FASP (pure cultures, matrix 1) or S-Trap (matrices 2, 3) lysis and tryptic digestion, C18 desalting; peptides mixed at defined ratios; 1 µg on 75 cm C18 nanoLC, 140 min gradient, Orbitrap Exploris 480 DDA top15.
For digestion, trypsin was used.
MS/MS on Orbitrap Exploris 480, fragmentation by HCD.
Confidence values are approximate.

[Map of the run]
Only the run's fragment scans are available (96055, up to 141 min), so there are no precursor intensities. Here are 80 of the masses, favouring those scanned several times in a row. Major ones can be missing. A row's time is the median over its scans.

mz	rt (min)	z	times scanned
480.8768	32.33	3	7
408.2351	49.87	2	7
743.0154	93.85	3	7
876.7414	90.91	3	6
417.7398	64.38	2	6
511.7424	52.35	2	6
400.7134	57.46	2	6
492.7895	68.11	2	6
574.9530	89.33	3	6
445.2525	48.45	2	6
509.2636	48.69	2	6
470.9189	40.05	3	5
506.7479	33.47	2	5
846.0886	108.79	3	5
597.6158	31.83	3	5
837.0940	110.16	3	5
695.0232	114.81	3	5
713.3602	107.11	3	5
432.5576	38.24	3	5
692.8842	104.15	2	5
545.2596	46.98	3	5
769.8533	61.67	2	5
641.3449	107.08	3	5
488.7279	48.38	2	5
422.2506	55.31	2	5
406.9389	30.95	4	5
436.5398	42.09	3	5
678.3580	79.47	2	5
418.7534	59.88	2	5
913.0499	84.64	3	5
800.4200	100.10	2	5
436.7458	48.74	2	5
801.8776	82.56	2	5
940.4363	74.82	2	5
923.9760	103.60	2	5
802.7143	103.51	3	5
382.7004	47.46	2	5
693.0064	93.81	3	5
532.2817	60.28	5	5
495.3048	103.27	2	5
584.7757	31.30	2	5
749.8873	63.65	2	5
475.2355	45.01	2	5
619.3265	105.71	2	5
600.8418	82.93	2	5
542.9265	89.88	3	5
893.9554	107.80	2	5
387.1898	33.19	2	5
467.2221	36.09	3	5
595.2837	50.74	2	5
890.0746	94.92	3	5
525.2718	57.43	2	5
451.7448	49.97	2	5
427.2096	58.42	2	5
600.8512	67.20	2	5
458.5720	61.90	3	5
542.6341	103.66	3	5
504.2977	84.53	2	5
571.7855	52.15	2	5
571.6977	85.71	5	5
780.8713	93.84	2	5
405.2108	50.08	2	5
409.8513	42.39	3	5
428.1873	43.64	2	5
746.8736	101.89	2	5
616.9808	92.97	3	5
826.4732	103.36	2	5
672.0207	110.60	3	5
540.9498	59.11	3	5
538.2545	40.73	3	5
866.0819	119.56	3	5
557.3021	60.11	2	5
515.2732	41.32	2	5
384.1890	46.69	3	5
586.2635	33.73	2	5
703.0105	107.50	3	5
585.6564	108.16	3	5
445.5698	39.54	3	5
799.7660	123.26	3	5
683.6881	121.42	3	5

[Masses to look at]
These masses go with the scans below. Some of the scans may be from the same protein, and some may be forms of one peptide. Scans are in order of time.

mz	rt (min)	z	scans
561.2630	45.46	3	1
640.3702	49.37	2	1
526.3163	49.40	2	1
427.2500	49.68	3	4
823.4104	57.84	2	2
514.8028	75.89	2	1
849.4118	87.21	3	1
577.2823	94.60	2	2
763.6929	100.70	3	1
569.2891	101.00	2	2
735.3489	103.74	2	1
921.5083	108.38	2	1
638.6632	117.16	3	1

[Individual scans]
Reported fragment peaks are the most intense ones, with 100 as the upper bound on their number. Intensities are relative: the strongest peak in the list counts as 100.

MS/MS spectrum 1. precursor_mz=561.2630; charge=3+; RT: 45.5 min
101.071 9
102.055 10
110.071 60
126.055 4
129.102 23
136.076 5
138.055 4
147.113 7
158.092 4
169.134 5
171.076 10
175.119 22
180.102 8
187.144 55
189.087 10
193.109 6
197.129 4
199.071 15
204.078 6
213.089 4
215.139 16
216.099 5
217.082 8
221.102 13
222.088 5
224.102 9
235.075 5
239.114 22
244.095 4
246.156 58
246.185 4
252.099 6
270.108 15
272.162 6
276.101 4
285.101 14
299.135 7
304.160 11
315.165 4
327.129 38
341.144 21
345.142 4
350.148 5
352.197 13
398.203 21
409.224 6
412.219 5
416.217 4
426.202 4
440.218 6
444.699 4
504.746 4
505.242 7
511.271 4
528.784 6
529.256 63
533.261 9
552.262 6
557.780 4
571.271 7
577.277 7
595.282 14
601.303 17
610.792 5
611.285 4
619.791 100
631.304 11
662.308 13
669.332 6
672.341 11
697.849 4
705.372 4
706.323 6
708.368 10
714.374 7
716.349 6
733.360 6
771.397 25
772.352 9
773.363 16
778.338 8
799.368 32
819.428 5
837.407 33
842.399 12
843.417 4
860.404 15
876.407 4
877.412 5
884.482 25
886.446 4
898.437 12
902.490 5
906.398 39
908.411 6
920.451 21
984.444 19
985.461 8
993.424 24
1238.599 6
Possible identities:
#1 ESAGVPDQVHETADAR | 0.99
Source protein: tRNA (cytidine(34)-2'-O)-methyltransferase (trmL, Q1MDJ8, Rhizobium johnstonii)
Ions assigned:
- y11++, 619.791
- imm H, 110.071
- y2, 246.156
- b4-H2O, 327.129
- y7, 799.368
- y1, 175.119
- int PDQ, 341.144
- b3-H2O, 270.108
- b2-H2O, 199.071
- y6, 662.308
- y8, 898.437
- a2, 189.087
- a1, 102.055
- y5, 533.261
- imm Q, 101.071
- b2, 217.082
- int PDQVH, 577.277
- y10++, 571.271
- y9-NH3++, 505.242
- y11, 1238.599
- y12++, 669.332
- y14++, 733.360
- int SAG, 216.099
- y11-H2O++, 610.792
- y13++, 697.849
- b4, 345.142
- b5-H2O, 426.202
- y11-NH3++, 611.285
- y1-NH3, 158.092
- y9-H2O++, 504.746
- int SAGV, 315.165
Another precursor seems to contribute: HM[+15.9949]EIGESFR/2 at m/z 561.26, with b2 285.101, y5 595.282, y6 708.368, y7 837.407, y8 984.444

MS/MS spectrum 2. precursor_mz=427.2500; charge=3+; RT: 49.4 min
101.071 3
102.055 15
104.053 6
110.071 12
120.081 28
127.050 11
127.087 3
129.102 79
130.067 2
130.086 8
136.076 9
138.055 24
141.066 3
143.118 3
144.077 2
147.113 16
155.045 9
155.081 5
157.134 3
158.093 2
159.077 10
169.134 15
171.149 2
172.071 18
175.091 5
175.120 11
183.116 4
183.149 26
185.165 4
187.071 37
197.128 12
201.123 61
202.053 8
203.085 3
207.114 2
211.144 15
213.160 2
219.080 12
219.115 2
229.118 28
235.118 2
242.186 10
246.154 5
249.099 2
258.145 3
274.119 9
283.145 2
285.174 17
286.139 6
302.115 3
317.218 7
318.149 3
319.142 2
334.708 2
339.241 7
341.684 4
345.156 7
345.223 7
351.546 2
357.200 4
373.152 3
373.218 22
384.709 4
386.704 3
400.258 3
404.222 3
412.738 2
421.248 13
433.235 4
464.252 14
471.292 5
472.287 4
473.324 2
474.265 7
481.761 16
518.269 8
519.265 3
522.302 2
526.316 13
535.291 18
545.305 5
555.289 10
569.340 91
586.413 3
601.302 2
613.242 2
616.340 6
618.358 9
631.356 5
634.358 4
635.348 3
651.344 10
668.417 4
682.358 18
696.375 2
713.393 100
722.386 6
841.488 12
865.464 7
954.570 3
Possible identities:
#1 VEPLKPAAEVAR | 0.99
Source protein: PTS-dependent dihydroxyacetone kinase, dihydroxyacetone binding subunit (dhaK3, Q1MIG6, Rhizobium johnstonii)
Ions assigned:
- y7, 713.393
- a2, 201.123
- b2, 229.118
- imm E, 102.055
- y10++, 526.316
- y8++, 421.248
- y8, 841.488
- y1, 175.120
- y3, 345.223
- y4, 474.265
- int PLK, 339.241
- y6, 616.340
- y5, 545.305
- y2, 246.154
- y7++, 357.200
- y9, 954.570
- y8-NH3++, 412.738
- y1-NH3, 158.093
Another precursor seems to contribute: GNFAM[+15.9949]GIK/2 at m/z 427.22, with y1 147.113, b2 172.071, y3 317.218, b3 319.142, y4 464.252, y5 535.291, y6 682.358

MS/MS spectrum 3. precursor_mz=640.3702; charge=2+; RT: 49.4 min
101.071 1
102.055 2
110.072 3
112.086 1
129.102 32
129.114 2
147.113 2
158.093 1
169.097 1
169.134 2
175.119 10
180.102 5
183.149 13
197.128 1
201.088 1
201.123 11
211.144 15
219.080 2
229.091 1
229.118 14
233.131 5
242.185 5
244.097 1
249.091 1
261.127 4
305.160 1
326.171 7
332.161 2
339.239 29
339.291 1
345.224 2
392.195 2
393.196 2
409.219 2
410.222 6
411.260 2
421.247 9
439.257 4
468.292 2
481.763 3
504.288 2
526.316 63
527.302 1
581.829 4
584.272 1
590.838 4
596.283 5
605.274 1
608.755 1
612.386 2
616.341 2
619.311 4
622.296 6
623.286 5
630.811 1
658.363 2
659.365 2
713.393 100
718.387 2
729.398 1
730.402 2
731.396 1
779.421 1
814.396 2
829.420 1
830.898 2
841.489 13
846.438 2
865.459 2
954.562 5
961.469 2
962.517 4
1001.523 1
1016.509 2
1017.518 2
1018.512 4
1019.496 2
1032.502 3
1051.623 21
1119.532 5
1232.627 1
The same neutral mass as scan 2, in a different charge state and at about the same time. The peaks in common include that scan's b2, y1, y3, y6, y7, y8, y8++ and y10++.
Possible identities:
#1 VEPLKPAAEVAR | 0.99
Source protein: PTS-dependent dihydroxyacetone kinase, dihydroxyacetone binding subunit (dhaK3, Q1MIG6, Rhizobium johnstonii)
Ions assigned:
- y7, 713.393
- y10++, 526.316
- int PLK, 339.239
- y10, 1051.623
- int PL, 211.144
- b2, 229.118
- y8, 841.489
- int PL-CO, 183.149
- a2, 201.123
- y1, 175.119
- y8++, 421.247
- b3, 326.171
- int LK, 242.185
- y11++, 590.838
- y11-H2O++, 581.829
- b4, 439.257
- y6, 616.341
- imm E, 102.055
- y3, 345.224
- a4, 411.260
- imm R, 129.114
- int PA, 169.097
- imm R-NH3, 112.086
- y1-NH3, 158.093
- int AE, 201.088
Another precursor seems to contribute: M[+15.9949]LAENNLSADQVDGSGKR/3 at m/z 640.97, with b2 261.127, b3 332.161, y5 504.288, y6 619.311, y7 718.387, y8 846.438, y9 961.469, y10 1032.502, y11 1119.532, y12 1232.627

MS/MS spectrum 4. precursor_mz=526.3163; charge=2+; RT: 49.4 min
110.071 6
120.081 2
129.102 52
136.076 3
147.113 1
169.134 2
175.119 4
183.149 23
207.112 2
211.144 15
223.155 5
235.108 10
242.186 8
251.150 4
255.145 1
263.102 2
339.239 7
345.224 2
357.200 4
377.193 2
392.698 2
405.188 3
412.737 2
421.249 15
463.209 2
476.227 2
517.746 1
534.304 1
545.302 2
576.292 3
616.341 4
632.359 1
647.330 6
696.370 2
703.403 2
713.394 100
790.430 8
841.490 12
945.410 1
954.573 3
Relative to scan 3, the neutral mass is about 228.11 Da lighter. The peaks in common include scan 3's y1, y3, y6, y7, y8 and y8++. Moved by the same mass: that scan's b4 to 211.144 (b2 here).
Possible identities:
#1 PLKPAAEVAR | 0.99
Source protein: PTS-dependent dihydroxyacetone kinase, dihydroxyacetone binding subunit (dhaK3, Q1MIG6, Rhizobium johnstonii)
Ions assigned:
- y7, 713.394
- a2, 183.149
- b2, 211.144
- y8++, 421.249
- y8, 841.490
- int LK, 242.186
- b3, 339.239
- y7++, 357.200
- y6, 616.341
- y1, 175.119
- y9, 954.573
- y3, 345.224
- y8-NH3++, 412.737
- y5, 545.302
- y7-NH3, 696.370

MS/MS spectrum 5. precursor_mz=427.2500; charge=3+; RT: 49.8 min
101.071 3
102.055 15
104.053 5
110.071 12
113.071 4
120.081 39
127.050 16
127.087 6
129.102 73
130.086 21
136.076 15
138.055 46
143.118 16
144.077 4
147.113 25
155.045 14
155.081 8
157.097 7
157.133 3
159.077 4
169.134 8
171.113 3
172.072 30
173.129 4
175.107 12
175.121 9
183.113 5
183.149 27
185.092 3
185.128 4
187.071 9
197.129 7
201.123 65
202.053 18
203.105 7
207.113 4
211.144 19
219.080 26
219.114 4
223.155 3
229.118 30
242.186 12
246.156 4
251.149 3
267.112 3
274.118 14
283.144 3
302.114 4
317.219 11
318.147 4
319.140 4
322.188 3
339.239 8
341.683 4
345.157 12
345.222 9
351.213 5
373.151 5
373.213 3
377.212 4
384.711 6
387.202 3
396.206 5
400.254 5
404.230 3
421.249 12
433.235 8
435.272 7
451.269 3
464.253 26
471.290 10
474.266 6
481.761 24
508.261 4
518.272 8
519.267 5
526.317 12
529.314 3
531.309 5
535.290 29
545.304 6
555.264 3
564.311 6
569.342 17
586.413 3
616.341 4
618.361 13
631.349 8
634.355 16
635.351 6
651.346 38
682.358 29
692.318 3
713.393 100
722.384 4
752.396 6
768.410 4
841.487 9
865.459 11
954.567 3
Same precursor as scan 2 and at about the same time. Recurring here: scan 2's y4, y5, y6, y7, y8, y8++, y9 and y10++.
Possible identities:
#1 VEPLKPAAEVAR | 0.99
Source protein: PTS-dependent dihydroxyacetone kinase, dihydroxyacetone binding subunit (dhaK3, Q1MIG6, Rhizobium johnstonii)
Ions assigned:
- y7, 713.393
- a2, 201.123
- b2, 229.118
- imm E, 102.055
- y10++, 526.317
- y8++, 421.249
- y8, 841.487
- y1, 175.121
- y3, 345.222
- int PLK, 339.239
- y4, 474.266
- y5, 545.304
- y10+++, 351.213
- y6, 616.341
- y2, 246.156
- y9, 954.567
Another precursor seems to contribute: GNFAM[+15.9949]GIK/2 at m/z 427.22, with y1 147.113, b2 172.072, y3 317.219, b3 319.140, y4 464.253, y5 535.290, y6 682.358

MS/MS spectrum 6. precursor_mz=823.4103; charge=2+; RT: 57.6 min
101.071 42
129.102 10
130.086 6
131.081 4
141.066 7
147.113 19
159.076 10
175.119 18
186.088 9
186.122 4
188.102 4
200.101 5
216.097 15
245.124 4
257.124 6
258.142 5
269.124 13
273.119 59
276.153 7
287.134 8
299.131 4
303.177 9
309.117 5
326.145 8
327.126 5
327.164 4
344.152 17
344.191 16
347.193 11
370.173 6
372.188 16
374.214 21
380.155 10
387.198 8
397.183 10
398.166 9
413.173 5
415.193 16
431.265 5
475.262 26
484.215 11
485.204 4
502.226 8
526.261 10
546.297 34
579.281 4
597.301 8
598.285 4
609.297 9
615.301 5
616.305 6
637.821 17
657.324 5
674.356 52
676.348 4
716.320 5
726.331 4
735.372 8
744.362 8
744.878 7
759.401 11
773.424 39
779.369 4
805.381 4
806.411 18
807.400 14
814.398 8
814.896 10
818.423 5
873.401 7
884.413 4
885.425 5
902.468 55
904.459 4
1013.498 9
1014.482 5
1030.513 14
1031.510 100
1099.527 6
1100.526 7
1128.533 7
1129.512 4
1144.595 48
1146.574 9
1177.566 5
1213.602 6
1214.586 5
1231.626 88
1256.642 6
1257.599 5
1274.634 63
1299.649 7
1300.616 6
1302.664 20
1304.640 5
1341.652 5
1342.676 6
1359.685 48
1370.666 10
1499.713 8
Possible identities:
#1 ASQGASLEEVQATAQR | 0.99
Source protein: PTS-dependent dihydroxyacetone kinase, dihydroxyacetone binding subunit (dhaK3, Q1MIG6, Rhizobium johnstonii)
Ions assigned:
- y9, 1031.510
- y11, 1231.626
- int SQG, 273.119
- y8, 902.468
- y6, 674.356
- y13, 1359.685
- y10, 1144.595
- imm Q, 101.071
- y7, 773.424
- y5, 546.297
- y4, 475.262
- y3, 374.214
- y12, 1302.664
- y1, 175.119
- b4, 344.152
- b5, 415.193
- int QATA, 372.188
- int SQ, 216.097
- b3-H2O, 269.124
- b6-H2O, 484.215
- p-NH3++, 814.896
- b5-H2O, 397.183
- b2, 159.076
- y2, 303.177
- y9-H2O, 1013.498
- int QG, 186.088
- b5-NH3, 398.166
- p-H2O++, 814.398
- a5, 387.198
- b3, 287.134
- b6, 502.226
- y14-H2O++, 735.372
- b4-H2O, 326.145
- b7-H2O, 597.301
- b2-H2O, 141.066
- b11, 1100.526
- b9, 873.401
- int QGA, 257.124
- y6-NH3, 657.324
- y9-NH3, 1014.482
- b4-NH3, 327.126
- int QA, 200.101
- b7-NH3, 598.285
- a2, 131.081
- int SQ-CO, 188.102

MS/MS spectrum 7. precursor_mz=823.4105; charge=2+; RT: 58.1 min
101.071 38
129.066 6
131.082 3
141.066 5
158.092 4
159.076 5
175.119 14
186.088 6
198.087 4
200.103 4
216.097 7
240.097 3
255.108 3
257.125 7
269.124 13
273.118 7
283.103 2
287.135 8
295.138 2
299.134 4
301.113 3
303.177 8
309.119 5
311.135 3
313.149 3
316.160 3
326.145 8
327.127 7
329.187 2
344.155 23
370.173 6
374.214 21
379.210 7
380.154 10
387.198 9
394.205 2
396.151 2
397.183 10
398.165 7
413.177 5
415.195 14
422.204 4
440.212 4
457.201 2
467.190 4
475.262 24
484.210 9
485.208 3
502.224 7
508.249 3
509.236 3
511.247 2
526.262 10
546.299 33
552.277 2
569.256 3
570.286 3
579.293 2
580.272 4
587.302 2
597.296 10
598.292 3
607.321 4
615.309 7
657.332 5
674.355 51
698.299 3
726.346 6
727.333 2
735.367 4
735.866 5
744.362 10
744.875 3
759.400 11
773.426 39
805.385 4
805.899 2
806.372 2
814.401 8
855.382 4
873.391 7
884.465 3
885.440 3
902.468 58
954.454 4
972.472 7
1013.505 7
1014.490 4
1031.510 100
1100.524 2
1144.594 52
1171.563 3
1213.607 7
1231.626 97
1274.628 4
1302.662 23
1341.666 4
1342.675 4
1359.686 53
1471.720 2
Same precursor as scan 6 and at about the same time. Shared peaks include that scan's y6, y7, y8, y9, y10, y11, y12 and y13.
Possible identities:
#1 ASQGASLEEVQATAQR | 0.99
Source protein: PTS-dependent dihydroxyacetone kinase, dihydroxyacetone binding subunit (dhaK3, Q1MIG6, Rhizobium johnstonii)
Ions assigned:
- y9, 1031.510
- y11, 1231.626
- y8, 902.468
- y13, 1359.686
- y10, 1144.594
- y6, 674.355
- y7, 773.426
- imm Q, 101.071
- y5, 546.299
- y4, 475.262
- b4, 344.155
- y12, 1302.662
- y3, 374.214
- b5, 415.195
- y1, 175.119
- b3-H2O, 269.124
- b5-H2O, 397.183
- b7-H2O, 597.296
- a5, 387.198
- b6-H2O, 484.210
- b3, 287.135
- b4-H2O, 326.145
- y2, 303.177
- p-H2O++, 814.401
- int SQ, 216.097
- b9, 873.391
- y11-H2O, 1213.607
- y9-H2O, 1013.505
- int QGA, 257.125
- b4-NH3, 327.127
- int SQG, 273.118
- b6, 502.224
- b5-NH3, 398.165
- b7, 615.309
- b8-H2O, 726.346
- int GA, 129.066
- int QG, 186.088
- y6-NH3, 657.332
- b2-H2O, 141.066
- y14-NH3++, 735.866
- b2, 159.076
- y14-H2O++, 735.367
- b10-H2O, 954.454
- y13-H2O iso1, 1342.675
- y1-NH3, 158.092
- int QA, 200.103
- y13-H2O, 1341.666
- int SQ-H2O, 198.087
- b9-H2O, 855.382
- y9-NH3, 1014.490
- a2, 131.082
- a4, 316.160
- b12, 1171.563
- y8-H2O, 884.465
- y8-NH3, 885.440
- int SQG-H2O, 255.108
- b11, 1100.524

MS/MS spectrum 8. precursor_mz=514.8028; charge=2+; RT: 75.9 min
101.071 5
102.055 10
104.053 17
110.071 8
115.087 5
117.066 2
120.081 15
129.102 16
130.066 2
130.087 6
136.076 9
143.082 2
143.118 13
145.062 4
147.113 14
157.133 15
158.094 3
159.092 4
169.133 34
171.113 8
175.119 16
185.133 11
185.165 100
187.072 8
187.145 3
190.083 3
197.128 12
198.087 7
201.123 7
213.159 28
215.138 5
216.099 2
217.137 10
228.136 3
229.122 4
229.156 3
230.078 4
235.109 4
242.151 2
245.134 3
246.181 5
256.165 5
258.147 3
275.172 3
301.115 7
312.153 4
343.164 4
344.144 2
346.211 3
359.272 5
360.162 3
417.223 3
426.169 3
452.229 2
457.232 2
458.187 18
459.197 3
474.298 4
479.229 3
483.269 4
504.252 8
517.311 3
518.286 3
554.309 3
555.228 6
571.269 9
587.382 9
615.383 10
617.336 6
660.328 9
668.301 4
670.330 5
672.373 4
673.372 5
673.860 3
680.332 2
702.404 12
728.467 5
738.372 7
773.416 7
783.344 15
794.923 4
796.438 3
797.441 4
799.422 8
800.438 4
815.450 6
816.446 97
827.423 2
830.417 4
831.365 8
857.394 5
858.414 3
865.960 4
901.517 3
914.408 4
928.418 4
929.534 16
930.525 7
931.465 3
Possible identities:
#1 VINDLDIVK | 0.99
Source protein: Conserved hypothetical exported protein (RL1009, Q1MKJ9, Rhizobium johnstonii)
Ions assigned:
- a2, 185.165
- y7, 816.446
- b2, 213.159
- int NDLD, 458.187
- y8, 929.534
- y1-H2O, 129.102
- y1, 147.113
- y6, 702.404
- y5, 587.382
- y7-NH3, 799.422
- y1-NH3, 130.087
- y2, 246.181
- b6, 670.330
- y3, 359.272
- y4, 474.298
- int IND, 343.164
- y2-NH3, 229.156
- int DLDI, 457.232
- int DLD, 344.144
Another precursor seems to contribute: MPVMDGIELAHQAK/3 at m/z 513.93, with y3 346.211, y4 483.269, y5 554.309, y7 796.438

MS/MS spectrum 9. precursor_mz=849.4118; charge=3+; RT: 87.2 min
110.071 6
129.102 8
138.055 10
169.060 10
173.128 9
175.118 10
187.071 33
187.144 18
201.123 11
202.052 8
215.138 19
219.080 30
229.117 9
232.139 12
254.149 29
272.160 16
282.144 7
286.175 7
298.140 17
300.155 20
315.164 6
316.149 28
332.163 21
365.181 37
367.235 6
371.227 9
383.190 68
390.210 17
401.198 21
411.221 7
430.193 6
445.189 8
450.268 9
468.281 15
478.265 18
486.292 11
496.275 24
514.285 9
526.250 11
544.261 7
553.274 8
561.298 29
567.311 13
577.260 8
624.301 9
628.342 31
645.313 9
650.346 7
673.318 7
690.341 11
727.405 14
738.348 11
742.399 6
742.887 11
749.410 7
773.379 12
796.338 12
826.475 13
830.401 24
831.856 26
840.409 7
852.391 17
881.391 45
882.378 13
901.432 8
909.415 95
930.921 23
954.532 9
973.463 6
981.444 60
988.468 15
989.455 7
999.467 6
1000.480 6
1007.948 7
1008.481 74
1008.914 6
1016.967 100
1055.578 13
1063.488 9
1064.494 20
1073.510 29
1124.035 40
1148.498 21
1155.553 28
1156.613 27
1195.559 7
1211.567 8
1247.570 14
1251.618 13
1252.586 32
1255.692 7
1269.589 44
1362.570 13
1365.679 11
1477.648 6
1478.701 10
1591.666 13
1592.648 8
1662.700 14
Possible identities:
#1 EGITIATVVANDDVC[+57.0215]SAGPDEREK | 0.90
Source protein: PTS-dependent dihydroxyacetone kinase, dihydroxyacetone binding subunit (dhaK3, Q1MIG6, Rhizobium johnstonii)
Ions assigned:
- y19++, 1016.967
- b4-H2O, 383.190
- y18++, 981.444
- y16++, 881.391
- y21++, 1124.035
- b2, 187.071
- y20++, 1073.510
- y4, 561.298
- y15++, 831.856
- b5-H2O, 496.275
- y7, 830.401
- y17++, 930.921
- y10, 1148.498
- b4, 401.198
- y20-H2O++, 1064.494
- b3, 300.155
- int IT, 215.138
- int IT-CO, 187.144
- a3, 272.160
- y9, 988.468
- y15, 1662.700
- y11, 1247.570
- b6-H2O, 567.311
- y14, 1591.666
- y6, 773.379
- y14++, 796.338
- a5, 486.292
- int TV, 201.123
- b2-H2O, 169.060
- int TV-CO, 173.128
- int ATVV, 371.227
- b5, 514.285
- y1-H2O, 129.102
- y8, 901.432
- int TIA, 286.175
- b3-H2O, 282.144
Another precursor seems to contribute: IDSINFVGNNAYSAGR/2 at m/z 849.42, with y1 175.118, b2 229.117, y2 232.139, b3 316.149, y4 390.210, y5 553.274, b6 690.341, y7 738.348, y8 852.391, y9 909.415, y10 1008.481, y11 1155.553, y12 1269.589

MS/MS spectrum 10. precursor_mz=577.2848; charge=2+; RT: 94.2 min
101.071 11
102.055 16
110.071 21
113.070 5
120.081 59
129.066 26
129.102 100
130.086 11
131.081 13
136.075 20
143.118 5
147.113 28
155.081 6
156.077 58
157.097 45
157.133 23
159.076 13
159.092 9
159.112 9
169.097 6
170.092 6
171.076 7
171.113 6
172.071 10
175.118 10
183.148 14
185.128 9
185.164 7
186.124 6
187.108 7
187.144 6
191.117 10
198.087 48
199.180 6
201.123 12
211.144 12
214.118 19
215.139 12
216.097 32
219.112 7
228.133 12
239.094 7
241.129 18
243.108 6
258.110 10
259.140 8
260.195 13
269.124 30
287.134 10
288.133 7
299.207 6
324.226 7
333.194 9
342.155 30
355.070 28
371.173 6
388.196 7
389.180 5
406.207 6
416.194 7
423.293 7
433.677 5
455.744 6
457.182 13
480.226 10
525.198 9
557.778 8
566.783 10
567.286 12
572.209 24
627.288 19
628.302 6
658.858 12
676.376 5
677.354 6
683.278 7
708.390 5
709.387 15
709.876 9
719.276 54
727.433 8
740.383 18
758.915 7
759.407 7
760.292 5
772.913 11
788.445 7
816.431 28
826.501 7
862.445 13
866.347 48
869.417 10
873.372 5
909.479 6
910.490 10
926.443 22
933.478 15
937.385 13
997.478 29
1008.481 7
Possible identities:
#1 GVAGEIFM[+15.9949]WK | 0.90
Source protein: PTS-dependent dihydroxyacetone kinase, dihydroxyacetone binding subunit (dhaK3, Q1MIG6, Rhizobium johnstonii)
Ions assigned:
- a2, 129.102
- imm F, 120.081
- b2, 157.097
- y8, 997.478
- y1, 147.113
- y7, 926.443
- y4, 627.288
- y5, 740.383
- imm E, 102.055
- y8-CH4SO, 933.478
- y7-CH4SO, 862.445
- b3, 228.133
- y1-NH3, 130.086
- y3, 480.226
- y6, 869.417
- int AGE, 258.110
- y2, 333.194
- imm W, 159.092
- y5-CH4SO, 676.376
Another precursor seems to contribute: AGSAFFDDWH/2 at m/z 576.74, with b2 129.066, y1 156.077, b3 216.097, b4 287.134, y2 342.155, y3 457.182, y4 572.209, y5 719.276, y6 866.347, y7 937.385

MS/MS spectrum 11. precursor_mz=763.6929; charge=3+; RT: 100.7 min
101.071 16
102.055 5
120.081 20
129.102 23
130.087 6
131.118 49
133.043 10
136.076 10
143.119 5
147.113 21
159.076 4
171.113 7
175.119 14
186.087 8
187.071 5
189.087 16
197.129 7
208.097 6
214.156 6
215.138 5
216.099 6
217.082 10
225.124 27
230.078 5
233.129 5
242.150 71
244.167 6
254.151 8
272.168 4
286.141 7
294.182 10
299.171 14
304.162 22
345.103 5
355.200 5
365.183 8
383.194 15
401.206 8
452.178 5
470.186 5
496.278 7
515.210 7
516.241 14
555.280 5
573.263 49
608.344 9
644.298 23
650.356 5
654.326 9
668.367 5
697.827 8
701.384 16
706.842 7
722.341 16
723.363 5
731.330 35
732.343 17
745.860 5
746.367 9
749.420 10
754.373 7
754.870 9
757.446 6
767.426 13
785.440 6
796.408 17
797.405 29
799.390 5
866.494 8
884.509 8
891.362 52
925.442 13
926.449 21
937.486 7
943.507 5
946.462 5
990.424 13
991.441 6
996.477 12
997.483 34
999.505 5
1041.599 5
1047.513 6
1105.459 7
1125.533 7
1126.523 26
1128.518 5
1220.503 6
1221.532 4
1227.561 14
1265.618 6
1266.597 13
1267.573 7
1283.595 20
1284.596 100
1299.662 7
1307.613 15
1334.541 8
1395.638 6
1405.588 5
Relative to scan 9, the neutral mass is about 257.16 Da lighter. The peaks in common include scan 9's b2 and b4. Moved by the same mass: that scan's y10 to 891.362 (y8 here), y11 to 990.424 (y9 here).
Possible identities:
#1 EGITIATVVANDDVC[+57.0215]SAGPDER | 0.99
Source protein: PTS-dependent dihydroxyacetone kinase, dihydroxyacetone binding subunit (dhaK3, Q1MIG6, Rhizobium johnstonii)
Ions assigned:
- y8, 891.362
- y5, 573.263
- y7, 731.330
- y6, 644.298
- y2, 304.162
- b4-H2O, 383.194
- y4, 516.241
- y1, 175.119
- b8-H2O, 767.426
- y9, 990.424
- imm C(cam), 133.043
- b9, 884.509
- y12, 1334.541
- b4, 401.206
- b9-H2O, 866.494
- b5-H2O, 496.278
- y10, 1105.459
- a8, 757.446
- b8, 785.440
- int SAG, 216.099
- a1, 102.055
- int NDD, 345.103
- b7-H2O, 668.367
- b2, 187.071
- a2, 159.076

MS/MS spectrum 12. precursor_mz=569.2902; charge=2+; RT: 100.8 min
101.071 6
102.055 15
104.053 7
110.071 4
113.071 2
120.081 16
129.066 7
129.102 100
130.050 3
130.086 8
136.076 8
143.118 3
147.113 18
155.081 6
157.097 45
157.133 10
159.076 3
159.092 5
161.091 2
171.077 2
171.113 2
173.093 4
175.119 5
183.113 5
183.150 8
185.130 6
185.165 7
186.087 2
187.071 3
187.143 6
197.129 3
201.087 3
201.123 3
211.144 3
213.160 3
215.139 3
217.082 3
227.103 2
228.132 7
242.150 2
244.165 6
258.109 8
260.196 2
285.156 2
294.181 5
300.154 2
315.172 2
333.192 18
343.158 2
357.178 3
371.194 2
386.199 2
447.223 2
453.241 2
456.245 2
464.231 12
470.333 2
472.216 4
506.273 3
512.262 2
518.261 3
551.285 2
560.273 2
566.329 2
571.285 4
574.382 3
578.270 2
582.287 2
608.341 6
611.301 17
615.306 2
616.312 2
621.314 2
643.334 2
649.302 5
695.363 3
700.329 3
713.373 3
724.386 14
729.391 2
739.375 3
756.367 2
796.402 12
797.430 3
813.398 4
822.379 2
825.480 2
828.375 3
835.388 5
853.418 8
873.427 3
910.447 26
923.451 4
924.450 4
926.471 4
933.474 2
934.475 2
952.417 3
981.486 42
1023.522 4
Compared with scan 10, the neutral mass is about 15.99 Da lighter. Shared peaks include that scan's b2, b3, y1 and y2. Shifted by that mass: scan 10's y3 to 464.231, y4 to 611.301, y5 to 724.386, y7 to 910.447, y8 to 981.486.
Possible identities:
#1 GVAGEIFMWK | 0.99
Source protein: PTS-dependent dihydroxyacetone kinase, dihydroxyacetone binding subunit (dhaK3, Q1MIG6, Rhizobium johnstonii)
Ions assigned:
- a2, 129.102
- b2, 157.097
- y8, 981.486
- y7, 910.447
- y1, 147.113
- y2, 333.192
- y4, 611.301
- imm F, 120.081
- imm E, 102.055
- y5, 724.386
- y3, 464.231
- y1-NH3, 130.086
- int AGE, 258.109
- b3, 228.132
- imm M, 104.053
- int AG, 129.066
- int AG-CO, 101.071
- imm W, 159.092
- int VA-CO, 143.118
- int GE, 187.071
- int GE-CO, 159.076
- int VAGE, 357.178
- int GEI, 300.154
- int VA, 171.113
- int AGEI, 371.194
- int GEIF, 447.223
- b4, 285.156

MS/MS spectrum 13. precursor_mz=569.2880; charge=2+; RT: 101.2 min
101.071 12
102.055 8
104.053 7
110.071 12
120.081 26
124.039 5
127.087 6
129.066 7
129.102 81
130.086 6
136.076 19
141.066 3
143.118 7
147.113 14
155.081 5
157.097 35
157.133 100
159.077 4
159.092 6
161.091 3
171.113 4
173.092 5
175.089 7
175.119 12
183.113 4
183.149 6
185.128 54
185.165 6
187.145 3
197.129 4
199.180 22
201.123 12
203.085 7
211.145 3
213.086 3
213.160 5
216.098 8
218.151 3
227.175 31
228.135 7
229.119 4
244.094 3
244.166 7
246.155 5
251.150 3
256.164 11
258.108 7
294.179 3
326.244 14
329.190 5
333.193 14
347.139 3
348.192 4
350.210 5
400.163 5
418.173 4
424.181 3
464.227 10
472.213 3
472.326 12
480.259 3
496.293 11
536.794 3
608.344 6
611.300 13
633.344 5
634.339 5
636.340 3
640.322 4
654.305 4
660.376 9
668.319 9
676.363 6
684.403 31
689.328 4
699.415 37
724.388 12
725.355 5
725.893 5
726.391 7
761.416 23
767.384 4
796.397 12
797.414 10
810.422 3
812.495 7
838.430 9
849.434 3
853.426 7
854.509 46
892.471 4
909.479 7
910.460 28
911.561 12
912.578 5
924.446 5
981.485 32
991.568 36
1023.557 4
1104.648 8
The same precursor as scan 12 and at about the same time. Recurring here: scan 12's b3, y1, y2, y3, y4, y5, y7 and y8.
Possible identities:
#1 GVAGEIFMWK | 0.90
Source protein: PTS-dependent dihydroxyacetone kinase, dihydroxyacetone binding subunit (dhaK3, Q1MIG6, Rhizobium johnstonii)
Ions assigned:
- a2, 129.102
- b2, 157.097
- y8, 981.485
- y7, 910.460
- imm F, 120.081
- y1, 147.113
- y2, 333.193
- y4, 611.300
- y5, 724.388
- y3, 464.227
- imm E, 102.055
- b3, 228.135
- imm M, 104.053
- y6, 853.426
- int AGE, 258.108
- imm W, 159.092
- y1-NH3, 130.086
Another precursor seems to contribute: ALAMSQIHGLPDLIAR/3 at m/z 569.32, with y1 175.119, b2 185.128, y2 246.155, b3 256.164, y4 472.326, y6 684.403, y8 854.509, y9 991.568, y10 1104.648

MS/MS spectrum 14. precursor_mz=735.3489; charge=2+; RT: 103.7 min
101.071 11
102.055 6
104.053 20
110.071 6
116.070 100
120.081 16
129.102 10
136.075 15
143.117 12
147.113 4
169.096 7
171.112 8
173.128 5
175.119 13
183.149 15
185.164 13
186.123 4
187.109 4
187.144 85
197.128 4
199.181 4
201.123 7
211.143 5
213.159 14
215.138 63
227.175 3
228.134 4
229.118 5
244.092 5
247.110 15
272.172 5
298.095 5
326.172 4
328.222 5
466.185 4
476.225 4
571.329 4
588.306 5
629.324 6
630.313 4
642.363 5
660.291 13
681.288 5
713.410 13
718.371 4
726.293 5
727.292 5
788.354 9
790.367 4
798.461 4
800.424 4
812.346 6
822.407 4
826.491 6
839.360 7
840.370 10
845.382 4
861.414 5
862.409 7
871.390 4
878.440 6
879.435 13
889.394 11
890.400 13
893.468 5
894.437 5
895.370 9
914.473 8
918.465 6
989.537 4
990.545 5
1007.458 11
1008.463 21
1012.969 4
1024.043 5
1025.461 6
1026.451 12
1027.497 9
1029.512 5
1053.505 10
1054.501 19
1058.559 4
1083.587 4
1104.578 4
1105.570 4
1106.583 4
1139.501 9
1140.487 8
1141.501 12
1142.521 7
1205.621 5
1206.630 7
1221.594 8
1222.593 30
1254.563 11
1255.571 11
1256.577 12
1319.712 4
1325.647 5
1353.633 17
Possible identities:
#1 TLLDVDVHC[+57.0215]PAMP picked at isotope +2 | 0.90
Source protein: PTS-dependent dihydroxyacetone kinase, dihydroxyacetone binding subunit (dhaK3, Q1MIG6, Rhizobium johnstonii)
Ions assigned:
- y1, 116.070
- a2, 187.144
- b2, 215.138
- b11 iso1, 1222.593
- y9-H2O iso1, 1008.463
- imm M, 104.053
- b9 iso1, 1054.501
- y2, 247.110
- y9-H2O, 1007.458
- b9, 1053.505
- y10, 1140.487
- b11, 1221.594
- imm H, 110.071
- y9, 1025.461
- b3, 328.222
- b8, 893.468
- int HC[+57.0215]PA, 466.185
- b2-H2O, 197.128

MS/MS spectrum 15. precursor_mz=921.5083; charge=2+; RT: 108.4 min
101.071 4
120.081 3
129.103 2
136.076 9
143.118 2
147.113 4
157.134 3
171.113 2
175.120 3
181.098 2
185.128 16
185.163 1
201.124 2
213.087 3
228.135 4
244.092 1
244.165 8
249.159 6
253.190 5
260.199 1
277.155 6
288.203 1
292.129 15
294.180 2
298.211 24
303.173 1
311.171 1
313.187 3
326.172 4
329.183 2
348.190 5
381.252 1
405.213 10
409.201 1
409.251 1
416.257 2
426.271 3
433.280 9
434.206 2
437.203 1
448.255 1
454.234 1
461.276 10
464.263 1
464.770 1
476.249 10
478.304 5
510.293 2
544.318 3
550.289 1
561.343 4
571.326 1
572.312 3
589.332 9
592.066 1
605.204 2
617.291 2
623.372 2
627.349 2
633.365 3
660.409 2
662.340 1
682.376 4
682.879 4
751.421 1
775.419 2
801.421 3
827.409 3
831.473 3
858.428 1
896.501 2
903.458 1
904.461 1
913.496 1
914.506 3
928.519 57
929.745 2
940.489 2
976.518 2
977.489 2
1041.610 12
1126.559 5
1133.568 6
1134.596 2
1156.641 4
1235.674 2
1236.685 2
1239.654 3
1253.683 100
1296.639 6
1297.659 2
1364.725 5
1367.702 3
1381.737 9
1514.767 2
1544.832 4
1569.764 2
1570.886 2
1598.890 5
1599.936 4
Possible identities:
#1 LALYQPDIPGNTGTILR | 0.99
Source protein: tRNA (cytidine(34)-2'-O)-methyltransferase (trmL, Q1MDJ8, Rhizobium johnstonii)
Ions assigned:
- y12, 1253.683
- y9, 928.519
- b3, 298.211
- b2, 185.128
- int YQ, 292.129
- y10, 1041.610
- int ALYQ, 476.249
- int LYQ, 405.213
- b4, 461.276
- y13, 1381.737
- imm Y, 136.076
- a4, 433.280
- b5, 589.332
- int LY, 277.155
- int LY-CO, 249.159
- int ALY, 348.190
- y13-NH3, 1364.725
- int PDI, 326.172
- y13-H2O++ iso1, 682.879
- imm Q, 101.071
- y11, 1156.641
- y14, 1544.832
- a5, 561.343
- y13-H2O++, 682.376
- y1, 175.120
- int PD, 213.087
- a2, 157.134
- b5-NH3, 572.312
- b8, 914.506
- b7, 801.421
- y8, 831.473
- y12++, 627.349
- y12-H2O iso1, 1236.685
- y12-H2O, 1235.674
- y6, 660.409
- b8-H2O, 896.501
- b5-H2O, 571.326
- int QPDI, 454.234
- y9++, 464.770
- y2, 288.203

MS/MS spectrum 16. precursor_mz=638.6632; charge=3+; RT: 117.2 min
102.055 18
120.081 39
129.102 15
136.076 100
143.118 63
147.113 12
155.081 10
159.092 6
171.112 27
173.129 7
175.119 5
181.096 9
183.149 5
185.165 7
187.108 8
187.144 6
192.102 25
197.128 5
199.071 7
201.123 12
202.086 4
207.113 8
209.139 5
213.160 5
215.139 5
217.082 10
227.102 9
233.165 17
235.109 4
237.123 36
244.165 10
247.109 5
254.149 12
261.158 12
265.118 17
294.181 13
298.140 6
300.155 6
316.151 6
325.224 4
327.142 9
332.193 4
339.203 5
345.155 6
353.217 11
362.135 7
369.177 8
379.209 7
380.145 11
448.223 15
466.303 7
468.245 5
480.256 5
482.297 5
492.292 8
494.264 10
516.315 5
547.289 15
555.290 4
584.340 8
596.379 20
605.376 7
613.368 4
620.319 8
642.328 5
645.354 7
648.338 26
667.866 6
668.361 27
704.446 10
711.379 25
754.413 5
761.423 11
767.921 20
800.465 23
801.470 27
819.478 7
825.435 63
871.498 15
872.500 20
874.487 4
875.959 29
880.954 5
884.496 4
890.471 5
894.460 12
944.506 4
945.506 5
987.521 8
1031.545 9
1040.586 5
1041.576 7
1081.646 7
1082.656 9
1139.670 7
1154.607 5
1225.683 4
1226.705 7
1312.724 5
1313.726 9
Possible identities:
#1 YTDLSFRPDDVLLFGR | 0.99
Source protein: tRNA (cytidine(34)-2'-O)-methyltransferase (trmL, Q1MDJ8, Rhizobium johnstonii)
Ions assigned:
- imm Y, 136.076
- y14++, 825.435
- imm F, 120.081
- a2, 237.123
- y15++, 875.959
- y12++, 711.379
- y13++, 767.921
- b2, 265.118
- b3, 380.145
- y6, 704.446
- y9, 1031.545
- y4, 492.292
- b3-H2O, 362.135
- y7, 819.478
- y3, 379.209
- y5, 605.376
- y11++, 667.866
- int DLS-H2O, 298.140
- int DLS, 316.151
- y1, 175.119
- b2-H2O, 247.109
Another precursor seems to contribute: FLPGVVISDPELTVGM[+15.9949]PK/3 at m/z 639.01, with y1 147.113, y2 244.165, b2 261.158, y4 448.223, y5 547.289, b6 613.368, y6 648.338, y7 761.423, y9 987.521, b11 1154.607

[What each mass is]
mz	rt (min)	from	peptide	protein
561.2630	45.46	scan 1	ESAGVPDQVHETADAR	trmL
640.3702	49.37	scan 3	VEPLKPAAEVAR	dhaK3
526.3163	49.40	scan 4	PLKPAAEVAR	dhaK3
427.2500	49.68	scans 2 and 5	VEPLKPAAEVAR	dhaK3
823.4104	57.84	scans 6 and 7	ASQGASLEEVQATAQR	dhaK3
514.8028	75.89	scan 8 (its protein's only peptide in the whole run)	VINDLDIVK	Conserved hypothetical exported protein (Q1MKJ9) (rests on one peptide)
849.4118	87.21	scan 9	EGITIATVVANDDVC[+57.0215]SAGPDEREK	dhaK3
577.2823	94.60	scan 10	GVAGEIFM[+15.9949]WK	dhaK3
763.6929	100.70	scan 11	EGITIATVVANDDVC[+57.0215]SAGPDER	dhaK3
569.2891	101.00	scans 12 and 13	GVAGEIFMWK	dhaK3
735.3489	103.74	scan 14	TLLDVDVHC[+57.0215]PAMP picked at isotope +2	dhaK3
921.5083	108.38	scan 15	LALYQPDIPGNTGTILR	trmL
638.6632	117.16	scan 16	YTDLSFRPDDVLLFGR	trmL

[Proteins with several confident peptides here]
- Scans 1, 15 and 16: 3 peptides of tRNA (cytidine(34)-2'-O)-methyltransferase (trmL, Q1MDJ8, Rhizobium johnstonii). These scans cover residues 6-22 and 90-121 of its 153 residues.
- Scans 2, 3, 4, 5, 6, 7, 9, 10, 11, 12, 13 and 14: 7 peptides of PTS-dependent dihydroxyacetone kinase, dihydroxyacetone binding subunit (dhaK3, Q1MIG6, Rhizobium johnstonii). These scans cover residues 125-148, 151-160, 166-181, 227-238 and 319-331 of its 331 residues.